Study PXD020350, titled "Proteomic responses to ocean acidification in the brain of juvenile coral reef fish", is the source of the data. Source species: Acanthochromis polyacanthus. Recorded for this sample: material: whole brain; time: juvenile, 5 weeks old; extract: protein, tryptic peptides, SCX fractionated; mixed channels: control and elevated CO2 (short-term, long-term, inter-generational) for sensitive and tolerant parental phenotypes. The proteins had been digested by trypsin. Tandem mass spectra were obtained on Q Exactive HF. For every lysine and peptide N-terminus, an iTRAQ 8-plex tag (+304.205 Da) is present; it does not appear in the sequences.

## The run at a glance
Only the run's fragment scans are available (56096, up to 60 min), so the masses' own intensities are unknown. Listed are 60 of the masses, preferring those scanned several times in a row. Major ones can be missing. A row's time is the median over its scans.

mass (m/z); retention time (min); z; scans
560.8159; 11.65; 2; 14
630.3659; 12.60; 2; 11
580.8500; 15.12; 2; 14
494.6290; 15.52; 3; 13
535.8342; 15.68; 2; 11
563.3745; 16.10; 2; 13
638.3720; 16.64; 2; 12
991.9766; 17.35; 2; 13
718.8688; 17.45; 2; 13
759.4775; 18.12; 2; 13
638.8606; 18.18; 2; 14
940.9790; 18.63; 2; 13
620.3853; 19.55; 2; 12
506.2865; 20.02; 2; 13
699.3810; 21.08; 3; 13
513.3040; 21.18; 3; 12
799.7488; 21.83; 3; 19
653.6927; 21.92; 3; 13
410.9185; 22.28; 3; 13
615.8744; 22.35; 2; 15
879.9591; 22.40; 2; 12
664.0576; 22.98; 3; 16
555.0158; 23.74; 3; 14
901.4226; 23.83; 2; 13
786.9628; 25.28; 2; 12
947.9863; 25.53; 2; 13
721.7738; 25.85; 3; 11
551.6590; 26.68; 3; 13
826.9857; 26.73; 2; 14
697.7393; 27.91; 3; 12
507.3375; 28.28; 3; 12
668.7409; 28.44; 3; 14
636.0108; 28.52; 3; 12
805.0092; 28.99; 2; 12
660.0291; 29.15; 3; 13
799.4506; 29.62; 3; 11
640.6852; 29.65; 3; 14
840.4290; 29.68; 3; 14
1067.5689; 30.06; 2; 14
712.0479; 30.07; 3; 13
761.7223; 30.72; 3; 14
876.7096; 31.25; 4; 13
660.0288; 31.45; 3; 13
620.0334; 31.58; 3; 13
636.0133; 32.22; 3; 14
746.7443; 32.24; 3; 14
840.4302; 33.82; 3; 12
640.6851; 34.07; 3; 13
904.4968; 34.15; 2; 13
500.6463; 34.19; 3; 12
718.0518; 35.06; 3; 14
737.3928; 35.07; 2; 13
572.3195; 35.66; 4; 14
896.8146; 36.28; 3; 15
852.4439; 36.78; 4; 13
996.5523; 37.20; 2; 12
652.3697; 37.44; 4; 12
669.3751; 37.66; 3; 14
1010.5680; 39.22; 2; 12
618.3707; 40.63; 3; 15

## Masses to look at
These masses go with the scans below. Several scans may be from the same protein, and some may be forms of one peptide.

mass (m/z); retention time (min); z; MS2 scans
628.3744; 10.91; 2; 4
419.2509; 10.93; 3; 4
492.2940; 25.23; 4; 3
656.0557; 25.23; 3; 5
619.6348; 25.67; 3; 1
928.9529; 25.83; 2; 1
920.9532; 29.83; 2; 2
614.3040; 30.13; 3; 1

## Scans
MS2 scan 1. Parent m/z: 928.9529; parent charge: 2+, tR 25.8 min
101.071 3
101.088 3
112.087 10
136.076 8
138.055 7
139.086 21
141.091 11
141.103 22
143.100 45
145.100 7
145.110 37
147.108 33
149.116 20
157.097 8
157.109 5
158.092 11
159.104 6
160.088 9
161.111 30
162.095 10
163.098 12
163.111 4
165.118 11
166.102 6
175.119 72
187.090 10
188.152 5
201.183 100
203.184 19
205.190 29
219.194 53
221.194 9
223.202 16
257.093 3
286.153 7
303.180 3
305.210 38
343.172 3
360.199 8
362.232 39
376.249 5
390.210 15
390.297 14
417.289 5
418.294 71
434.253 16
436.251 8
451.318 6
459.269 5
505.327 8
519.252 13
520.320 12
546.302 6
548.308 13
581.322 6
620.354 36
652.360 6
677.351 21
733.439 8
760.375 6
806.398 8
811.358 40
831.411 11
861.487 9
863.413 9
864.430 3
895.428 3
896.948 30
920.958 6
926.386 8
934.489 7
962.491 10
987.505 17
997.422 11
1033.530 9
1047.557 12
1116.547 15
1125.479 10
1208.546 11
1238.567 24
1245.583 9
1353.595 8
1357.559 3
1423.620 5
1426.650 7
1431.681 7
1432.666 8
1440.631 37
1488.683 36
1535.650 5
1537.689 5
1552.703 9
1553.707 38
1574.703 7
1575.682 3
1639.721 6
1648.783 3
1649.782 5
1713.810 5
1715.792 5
Annotation:
  175.119 y1
  303.180 y2
  360.199 y3
  459.269 y4
  546.302 y5
  895.428 y8
  362.232 b1
  548.308 b2
  677.351 b3
  806.398 b4
  863.413 b5
  962.491 b6
  1033.530 b7
  157.109 y1-H2O
  158.092 y1-NH3
  286.153 y2-NH3
  343.172 y3-NH3
  760.375 y7-CH4SO
  831.411 y8-CH4SO
  987.505 y10-CH4SO
  1116.547 y11-CH4SO
  1245.583 y12-CH4SO
  520.320 a2
  934.489 a6
  896.948 precursor-CH4SO++
  101.071 Imm-Q
  112.087 Imm-R-NH3
Best hit: GWEEGVAMM(ox)SVGQR
ID confidence: more likely than not
Competing matches: GWEEGVAM(ox)MSVGQR (less likely)
The fragments leave the site open.

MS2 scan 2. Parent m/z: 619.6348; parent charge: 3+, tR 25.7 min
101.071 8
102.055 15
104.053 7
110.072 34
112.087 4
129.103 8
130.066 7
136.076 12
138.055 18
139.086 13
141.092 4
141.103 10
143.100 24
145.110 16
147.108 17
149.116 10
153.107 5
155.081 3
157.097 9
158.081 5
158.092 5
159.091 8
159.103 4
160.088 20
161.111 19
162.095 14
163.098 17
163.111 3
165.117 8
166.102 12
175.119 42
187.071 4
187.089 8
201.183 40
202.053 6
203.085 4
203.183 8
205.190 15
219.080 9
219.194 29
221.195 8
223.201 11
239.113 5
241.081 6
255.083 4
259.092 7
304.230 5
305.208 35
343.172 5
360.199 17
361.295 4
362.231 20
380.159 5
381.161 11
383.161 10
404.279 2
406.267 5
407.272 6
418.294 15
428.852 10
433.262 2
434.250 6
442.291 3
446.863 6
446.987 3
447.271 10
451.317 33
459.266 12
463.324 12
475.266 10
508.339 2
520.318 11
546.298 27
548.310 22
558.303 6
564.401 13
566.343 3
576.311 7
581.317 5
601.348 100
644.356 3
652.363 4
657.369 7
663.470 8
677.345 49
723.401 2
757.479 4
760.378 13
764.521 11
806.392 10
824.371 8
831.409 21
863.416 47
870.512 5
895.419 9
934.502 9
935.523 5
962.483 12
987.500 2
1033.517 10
Annotation:
  175.119 y1
  360.199 y3
  459.266 y4
  546.298 y5
  824.371 y7
  895.419 y8
  362.231 b1
  548.310 b2
  677.345 b3
  806.392 b4
  863.416 b5
  962.483 b6
  1033.517 b7
  158.092 y1-NH3
  343.172 y3-NH3
  760.378 y7-CH4SO
  831.409 y8-CH4SO
  987.500 y10-CH4SO
  520.318 a2
  101.071 Imm-Q
  102.055 Imm-E
  104.053 Imm-M
  112.087 Imm-R-NH3
  159.091 Imm-W
Best hit: GWEEGVAMM(ox)SVGQR
ID confidence: about even
Competing matches: GWEEGVAM(ox)MSVGQR (about even)
The fragments leave the site open.

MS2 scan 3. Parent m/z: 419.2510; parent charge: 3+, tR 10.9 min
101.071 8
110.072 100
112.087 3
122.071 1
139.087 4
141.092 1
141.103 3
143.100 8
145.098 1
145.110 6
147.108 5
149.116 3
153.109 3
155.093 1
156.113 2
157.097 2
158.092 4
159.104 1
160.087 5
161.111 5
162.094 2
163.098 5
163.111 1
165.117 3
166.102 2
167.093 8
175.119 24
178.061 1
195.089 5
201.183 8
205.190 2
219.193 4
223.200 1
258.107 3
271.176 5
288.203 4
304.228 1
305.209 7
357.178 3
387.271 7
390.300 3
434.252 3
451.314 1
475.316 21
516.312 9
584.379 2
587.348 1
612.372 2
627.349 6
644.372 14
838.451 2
Annotation:
  175.119 y1
  288.203 y2
  387.271 y3
  516.312 y4
  644.372 y5
  838.451 y7
  475.316 b2
  612.372 b3
  158.092 y1-NH3
  271.176 y2-NH3
  627.349 y5-NH3
  390.300 a1
  584.379 a3
  167.093 int. GH-CO
  195.089 int. GH
  258.107 int. QE
  357.178 int. QEV
  101.071 Imm-Q
  110.072 Imm-H
  112.087 Imm-R-NH3
Best hit: IGHQEVIR
ID confidence: almost certain

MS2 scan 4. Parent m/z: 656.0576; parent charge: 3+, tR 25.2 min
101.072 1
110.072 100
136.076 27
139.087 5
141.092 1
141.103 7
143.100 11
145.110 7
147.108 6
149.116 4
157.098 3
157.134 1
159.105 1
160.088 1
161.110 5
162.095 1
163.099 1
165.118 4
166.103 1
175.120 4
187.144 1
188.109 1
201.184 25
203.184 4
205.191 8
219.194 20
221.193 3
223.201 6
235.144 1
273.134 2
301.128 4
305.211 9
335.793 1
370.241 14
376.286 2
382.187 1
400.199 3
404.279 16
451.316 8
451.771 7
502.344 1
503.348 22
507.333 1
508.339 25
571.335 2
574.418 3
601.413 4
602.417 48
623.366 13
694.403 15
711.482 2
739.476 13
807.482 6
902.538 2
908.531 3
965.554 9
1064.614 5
Annotation:
  451.316 y1
  508.339 y2
  623.366 y3
  694.403 y4
  807.482 y5
  908.531 y6
  965.554 y7
  1064.614 y8
  404.279 b1
  503.348 b2
  602.417 b3
  739.476 b4
  370.241 b4++
  902.538 b5
  451.771 b5++
  571.335 b8-H2O++
  376.286 a1
  574.418 a3
  711.482 a4
  157.098 int. VG
  273.134 int. HY-CO
  301.128 int. HY
  400.199 int. VHY
  110.072 Imm-H
  136.076 Imm-Y
  305.211 tag ion
Best hit: VVVHYVGTLADGK
ID confidence: almost certain

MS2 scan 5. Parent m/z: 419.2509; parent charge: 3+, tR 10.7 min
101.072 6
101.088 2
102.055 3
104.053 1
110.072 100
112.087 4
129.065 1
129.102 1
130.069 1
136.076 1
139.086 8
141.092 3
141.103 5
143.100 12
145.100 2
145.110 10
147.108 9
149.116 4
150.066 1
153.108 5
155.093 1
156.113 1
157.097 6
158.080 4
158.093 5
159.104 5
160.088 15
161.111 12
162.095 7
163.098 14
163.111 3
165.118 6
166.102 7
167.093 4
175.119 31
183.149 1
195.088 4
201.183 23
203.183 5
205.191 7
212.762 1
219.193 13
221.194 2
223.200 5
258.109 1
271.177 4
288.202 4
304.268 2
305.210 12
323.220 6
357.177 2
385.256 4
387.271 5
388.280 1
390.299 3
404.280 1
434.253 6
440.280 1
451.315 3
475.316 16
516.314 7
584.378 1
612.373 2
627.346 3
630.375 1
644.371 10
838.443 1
Same precursor as scan 3 and at about the same time. Recurring here: that scan's b2, b3, y1, y2, y3, y4, y5 and y7.
Annotation:
  175.119 y1
  288.202 y2
  387.271 y3
  516.314 y4
  644.371 y5
  838.443 y7
  475.316 b2
  612.373 b3
  158.093 y1-NH3
  271.177 y2-NH3
  627.346 y5-NH3
  390.299 a1
  584.378 a3
  167.093 int. GH-CO
  195.088 int. GH
  258.109 int. QE
  357.177 int. QEV
  101.072 Imm-Q
  102.055 Imm-E
  110.072 Imm-H
  112.087 Imm-R-NH3
  305.210 tag ion
Best hit: IGHQEVIR
ID confidence: almost certain

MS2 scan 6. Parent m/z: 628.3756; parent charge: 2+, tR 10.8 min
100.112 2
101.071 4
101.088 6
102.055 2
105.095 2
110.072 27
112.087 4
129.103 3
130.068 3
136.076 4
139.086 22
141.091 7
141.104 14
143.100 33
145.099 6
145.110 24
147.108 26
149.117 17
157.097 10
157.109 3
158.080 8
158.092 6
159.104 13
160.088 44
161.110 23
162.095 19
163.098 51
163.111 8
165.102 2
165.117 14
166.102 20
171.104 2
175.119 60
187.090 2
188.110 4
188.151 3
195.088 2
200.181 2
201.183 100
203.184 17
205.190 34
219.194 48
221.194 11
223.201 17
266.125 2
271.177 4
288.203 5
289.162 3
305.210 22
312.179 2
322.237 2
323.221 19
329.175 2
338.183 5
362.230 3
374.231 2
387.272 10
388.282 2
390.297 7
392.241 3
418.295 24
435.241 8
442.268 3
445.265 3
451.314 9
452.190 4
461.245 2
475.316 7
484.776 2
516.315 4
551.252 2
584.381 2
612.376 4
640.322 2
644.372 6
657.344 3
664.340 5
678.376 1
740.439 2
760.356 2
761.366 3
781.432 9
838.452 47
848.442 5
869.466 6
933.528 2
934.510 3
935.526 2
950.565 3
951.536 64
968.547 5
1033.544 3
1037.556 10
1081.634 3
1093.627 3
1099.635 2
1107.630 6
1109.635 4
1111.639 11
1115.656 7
The same neutral mass as scan 3, in a different charge state and at about the same time. Shared peaks include scan 3's b2, b3, y1, y2, y3, y4, y5 and y7.
Annotation:
  175.119 y1
  288.203 y2
  387.272 y3
  516.315 y4
  644.372 y5
  781.432 y6
  838.452 y7
  418.295 b1
  475.316 b2
  612.376 b3
  740.439 b4
  869.466 b5
  435.241 b5++
  968.547 b6
  484.776 b6++
  1081.634 b7
  157.109 y1-H2O
  158.092 y1-NH3
  271.177 y2-NH3
  390.297 a1
  584.381 a3
  452.190 int. GHQE
  101.071 Imm-Q
  102.055 Imm-E
  110.072 Imm-H
  112.087 Imm-R-NH3
  305.210 tag ion
Best hit: IGHQEVIR
ID confidence: almost certain

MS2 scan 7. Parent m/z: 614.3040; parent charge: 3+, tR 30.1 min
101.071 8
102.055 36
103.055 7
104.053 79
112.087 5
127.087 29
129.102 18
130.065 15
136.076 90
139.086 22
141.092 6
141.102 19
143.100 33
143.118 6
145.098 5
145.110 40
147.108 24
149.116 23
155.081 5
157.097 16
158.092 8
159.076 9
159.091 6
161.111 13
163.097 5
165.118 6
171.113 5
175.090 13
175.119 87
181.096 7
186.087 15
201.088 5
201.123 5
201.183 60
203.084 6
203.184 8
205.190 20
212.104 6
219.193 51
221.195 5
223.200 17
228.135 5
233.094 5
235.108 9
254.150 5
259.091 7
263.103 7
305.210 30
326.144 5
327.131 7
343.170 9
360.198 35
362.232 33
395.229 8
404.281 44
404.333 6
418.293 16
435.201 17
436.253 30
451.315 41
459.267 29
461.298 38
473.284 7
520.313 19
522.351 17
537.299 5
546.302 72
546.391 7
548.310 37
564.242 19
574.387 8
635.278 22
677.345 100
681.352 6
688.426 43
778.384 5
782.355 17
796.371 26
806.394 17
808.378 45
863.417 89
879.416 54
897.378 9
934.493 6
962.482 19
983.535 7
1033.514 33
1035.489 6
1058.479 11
Annotation:
  175.119 y1
  360.198 y3
  459.267 y4
  546.302 y5
  808.378 y7
  879.416 y8
  1035.489 y10
  362.232 b1
  548.310 b2
  677.345 b3
  806.394 b4
  863.417 b5
  962.482 b6
  1033.514 b7
  158.092 y1-NH3
  343.170 y3-NH3
  520.313 a2
  934.493 a6
  129.102 int. GV-CO
  143.118 int. VA-CO
  157.097 int. GV
  171.113 int. VA
  175.090 int. AM-CO
  186.087 int. GQ
  203.084 int. AM
  228.135 int. GVA
  259.091 int. EE
  101.071 Imm-Q
  102.055 Imm-E
  104.053 Imm-M
  112.087 Imm-R-NH3
  159.091 Imm-W
  305.210 tag ion
Best hit: GWEEGVAMMSVGQR
ID confidence: almost certain

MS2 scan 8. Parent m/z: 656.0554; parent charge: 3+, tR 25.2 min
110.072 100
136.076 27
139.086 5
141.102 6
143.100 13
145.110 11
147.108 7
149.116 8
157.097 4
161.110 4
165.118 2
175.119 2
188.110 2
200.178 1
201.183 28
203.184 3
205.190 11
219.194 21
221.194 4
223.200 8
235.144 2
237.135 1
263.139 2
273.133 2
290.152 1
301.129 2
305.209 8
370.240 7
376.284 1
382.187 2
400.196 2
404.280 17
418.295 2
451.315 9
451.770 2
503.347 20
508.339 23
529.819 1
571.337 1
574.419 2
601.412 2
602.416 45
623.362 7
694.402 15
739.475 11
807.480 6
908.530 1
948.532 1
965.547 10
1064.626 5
The same precursor as scan 4 and at about the same time. Recurring here: that scan's y1, y2, y3, y4, y5, y6, y7 and y8.
Annotation:
  451.315 y1
  508.339 y2
  623.362 y3
  694.402 y4
  807.480 y5
  908.530 y6
  965.547 y7
  1064.626 y8
  404.280 b1
  503.347 b2
  602.416 b3
  739.475 b4
  370.240 b4++
  451.770 b5++
  529.819 b7++
  948.532 y7-NH3
  571.337 b8-H2O++
  376.284 a1
  574.419 a3
  157.097 int. VG
  235.144 int. YV-CO
  237.135 int. VH
  263.139 int. YV
  273.133 int. HY-CO
  301.129 int. HY
  400.196 int. VHY
  110.072 Imm-H
  136.076 Imm-Y
  305.209 tag ion
Best hit: VVVHYVGTLADGK
ID confidence: almost certain

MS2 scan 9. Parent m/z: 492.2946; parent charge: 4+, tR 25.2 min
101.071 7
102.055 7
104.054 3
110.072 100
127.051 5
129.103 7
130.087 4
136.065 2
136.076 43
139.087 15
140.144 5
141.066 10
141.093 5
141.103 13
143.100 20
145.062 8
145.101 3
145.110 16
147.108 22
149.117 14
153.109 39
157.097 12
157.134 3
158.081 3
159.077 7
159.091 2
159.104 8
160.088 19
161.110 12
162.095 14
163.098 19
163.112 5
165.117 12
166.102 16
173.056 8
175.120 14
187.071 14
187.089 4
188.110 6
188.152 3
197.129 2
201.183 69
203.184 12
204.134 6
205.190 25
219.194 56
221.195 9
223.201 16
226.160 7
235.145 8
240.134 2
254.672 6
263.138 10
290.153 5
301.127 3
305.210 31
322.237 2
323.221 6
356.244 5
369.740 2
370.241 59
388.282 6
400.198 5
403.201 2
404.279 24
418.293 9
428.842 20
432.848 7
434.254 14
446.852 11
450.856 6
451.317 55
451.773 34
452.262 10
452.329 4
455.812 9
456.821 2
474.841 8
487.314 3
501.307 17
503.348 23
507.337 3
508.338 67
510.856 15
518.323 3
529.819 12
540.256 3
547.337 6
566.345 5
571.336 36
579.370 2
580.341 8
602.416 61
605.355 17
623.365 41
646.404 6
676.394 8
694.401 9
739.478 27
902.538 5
The same neutral mass as scan 4, at another charge and at about the same time. The peaks in common include that scan's b4, b4++, b5, b5++, y1, y2, y3 and y4.
Annotation:
  451.317 y1
  226.160 y1++
  508.338 y2
  254.672 y2++
  623.365 y3
  694.401 y4
  404.279 b1
  503.348 b2
  602.416 b3
  739.478 b4
  370.241 b4++
  902.538 b5
  451.773 b5++
  501.307 b6++
  529.819 b7++
  580.341 b8++
  605.355 y3-H2O
  676.394 y4-H2O
  571.336 b8-H2O++
  129.103 int. VG-CO
  141.066 int. GT-H2O
  145.062 int. DG-CO
  157.097 int. VG
  159.077 int. GT
  173.056 int. DG
  187.071 int. AD
  235.145 int. YV-CO
  263.138 int. YV
  301.127 int. HY
  400.198 int. VHY
  110.072 Imm-H
  136.076 Imm-Y
  305.210 tag ion
Best hit: VVVHYVGTLADGK
ID confidence: almost certain

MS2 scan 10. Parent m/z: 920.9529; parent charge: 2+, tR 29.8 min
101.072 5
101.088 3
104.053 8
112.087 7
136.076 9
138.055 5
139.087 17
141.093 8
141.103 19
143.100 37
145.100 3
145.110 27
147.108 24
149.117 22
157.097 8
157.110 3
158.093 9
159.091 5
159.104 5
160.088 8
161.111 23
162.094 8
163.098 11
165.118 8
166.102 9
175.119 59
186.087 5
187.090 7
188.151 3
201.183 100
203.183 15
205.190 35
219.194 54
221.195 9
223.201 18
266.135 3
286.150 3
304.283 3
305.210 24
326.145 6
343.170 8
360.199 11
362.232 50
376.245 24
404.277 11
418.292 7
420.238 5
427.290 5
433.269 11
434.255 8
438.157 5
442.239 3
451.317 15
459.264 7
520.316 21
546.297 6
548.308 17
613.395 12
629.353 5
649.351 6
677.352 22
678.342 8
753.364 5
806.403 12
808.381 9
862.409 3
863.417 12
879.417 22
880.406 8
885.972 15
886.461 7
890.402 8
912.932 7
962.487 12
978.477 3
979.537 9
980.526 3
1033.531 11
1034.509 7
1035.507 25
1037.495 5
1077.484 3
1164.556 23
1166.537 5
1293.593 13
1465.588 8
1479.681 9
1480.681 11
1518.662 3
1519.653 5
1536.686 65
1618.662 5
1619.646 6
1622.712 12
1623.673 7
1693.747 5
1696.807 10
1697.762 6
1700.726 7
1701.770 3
Same neutral mass as scan 7, in a different charge state and at about the same time. The peaks in common include that scan's b7, y1, y3, y4, y5, y7, y8 and y10.
Annotation:
  175.119 y1
  360.199 y3
  459.264 y4
  546.297 y5
  808.381 y7
  879.417 y8
  978.477 y9
  1035.507 y10
  1293.593 y12
  1479.681 y13
  362.232 b1
  548.308 b2
  677.352 b3
  806.403 b4
  863.417 b5
  962.487 b6
  1033.531 b7
  1164.556 b8
  157.110 y1-H2O
  158.093 y1-NH3
  286.150 y2-NH3
  343.170 y3-NH3
  442.239 y4-NH3
  520.316 a2
  649.351 a3
  101.072 Imm-Q
  104.053 Imm-M
  112.087 Imm-R-NH3
  159.091 Imm-W
  305.210 tag ion
  1480.681 y13 13C
Best hit: GWEEGVAMMSVGQR
ID confidence: almost certain

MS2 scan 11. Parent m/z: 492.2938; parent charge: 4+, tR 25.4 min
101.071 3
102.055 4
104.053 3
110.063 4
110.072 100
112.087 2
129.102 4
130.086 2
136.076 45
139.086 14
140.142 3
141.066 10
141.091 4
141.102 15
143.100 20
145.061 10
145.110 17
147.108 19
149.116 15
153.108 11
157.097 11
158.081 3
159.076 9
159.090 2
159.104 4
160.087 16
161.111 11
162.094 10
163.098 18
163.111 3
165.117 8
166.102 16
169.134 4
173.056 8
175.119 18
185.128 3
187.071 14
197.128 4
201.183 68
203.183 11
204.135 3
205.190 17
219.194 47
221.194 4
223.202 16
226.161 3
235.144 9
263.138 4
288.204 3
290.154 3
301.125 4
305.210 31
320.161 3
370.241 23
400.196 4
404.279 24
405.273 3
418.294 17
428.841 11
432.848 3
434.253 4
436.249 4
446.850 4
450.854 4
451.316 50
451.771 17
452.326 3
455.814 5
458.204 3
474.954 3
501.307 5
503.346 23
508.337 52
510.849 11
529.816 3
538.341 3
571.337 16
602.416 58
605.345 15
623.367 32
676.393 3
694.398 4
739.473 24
Same neutral mass as scan 8, at another charge and at about the same time. Shared peaks include scan 8's b4, b4++, b5++, b7++, y1, y2, y3 and y4.
Annotation:
  451.316 y1
  226.161 y1++
  508.337 y2
  623.367 y3
  694.398 y4
  404.279 b1
  503.346 b2
  602.416 b3
  739.473 b4
  370.241 b4++
  451.771 b5++
  501.307 b6++
  529.816 b7++
  676.393 y4-H2O
  571.337 b8-H2O++
  129.102 int. VG-CO
  141.066 int. GT-H2O
  145.061 int. DG-CO
  157.097 int. VG
  159.076 int. GT
  173.056 int. DG
  185.128 int. LA
  187.071 int. AD
  235.144 int. YV-CO
  263.138 int. YV
  320.161 int. YVG
  400.196 int. VHY
  110.072 Imm-H
  136.076 Imm-Y
  305.210 tag ion
Best hit: VVVHYVGTLADGK
ID confidence: almost certain

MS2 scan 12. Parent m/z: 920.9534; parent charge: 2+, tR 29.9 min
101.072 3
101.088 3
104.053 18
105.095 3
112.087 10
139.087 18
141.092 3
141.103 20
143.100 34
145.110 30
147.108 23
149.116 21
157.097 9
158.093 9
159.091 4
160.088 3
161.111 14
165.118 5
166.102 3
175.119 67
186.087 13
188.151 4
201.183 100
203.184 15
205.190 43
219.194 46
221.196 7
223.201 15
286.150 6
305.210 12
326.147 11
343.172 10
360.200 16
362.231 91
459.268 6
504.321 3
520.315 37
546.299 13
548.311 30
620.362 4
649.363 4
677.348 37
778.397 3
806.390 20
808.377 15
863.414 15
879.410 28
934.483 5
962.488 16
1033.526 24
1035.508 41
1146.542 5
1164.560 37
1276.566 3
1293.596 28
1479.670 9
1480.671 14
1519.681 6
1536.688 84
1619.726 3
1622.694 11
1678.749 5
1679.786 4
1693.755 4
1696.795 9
The same precursor as scan 10 and at about the same time. Recurring here: scan 10's y3, y4, y5, y7, y8, y10, y12 and y13.
Annotation:
  175.119 y1
  360.200 y3
  459.268 y4
  546.299 y5
  808.377 y7
  879.410 y8
  1035.508 y10
  1293.596 y12
  1479.670 y13
  362.231 b1
  548.311 b2
  677.348 b3
  806.390 b4
  863.414 b5
  962.488 b6
  1033.526 b7
  1164.560 b8
  158.093 y1-NH3
  286.150 y2-NH3
  343.172 y3-NH3
  1276.566 y12-NH3
  1146.542 b8-H2O
  520.315 a2
  649.363 a3
  778.397 a4
  157.097 int. GV
  186.087 int. GQ
  101.072 Imm-Q
  104.053 Imm-M
  112.087 Imm-R-NH3
  159.091 Imm-W
  305.210 tag ion
  1480.671 y13 13C
Best hit: GWEEGVAMMSVGQR
ID confidence: almost certain

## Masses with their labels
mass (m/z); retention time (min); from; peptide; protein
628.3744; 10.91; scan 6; IGHQEVIR; peptidylprolyl isomerase (A0A3Q1FX87)
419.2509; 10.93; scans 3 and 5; IGHQEVIR; peptidylprolyl isomerase (A0A3Q1FX87)
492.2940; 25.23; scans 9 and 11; VVVHYVGTLADGK; peptidylprolyl isomerase (A0A3Q1FX87)
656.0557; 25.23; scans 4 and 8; VVVHYVGTLADGK; peptidylprolyl isomerase (A0A3Q1FX87)
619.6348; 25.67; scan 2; GWEEGVAMM(ox)SVGQR (site uncertain); peptidylprolyl isomerase (A0A3Q1FX87)
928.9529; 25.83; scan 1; GWEEGVAMM(ox)SVGQR (site uncertain); peptidylprolyl isomerase (A0A3Q1FX87)
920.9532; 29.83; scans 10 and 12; GWEEGVAMMSVGQR; peptidylprolyl isomerase (A0A3Q1FX87)
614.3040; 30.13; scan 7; GWEEGVAMMSVGQR; peptidylprolyl isomerase (A0A3Q1FX87)

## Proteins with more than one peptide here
- Scans 1, 2, 3, 4, 5, 6, 7, 8, 9, 10, 11 and 12: 3 peptides of peptidylprolyl isomerase (A0A3Q1FX87). These scans cover residues 53-65 and 81-102 of its 139 residues.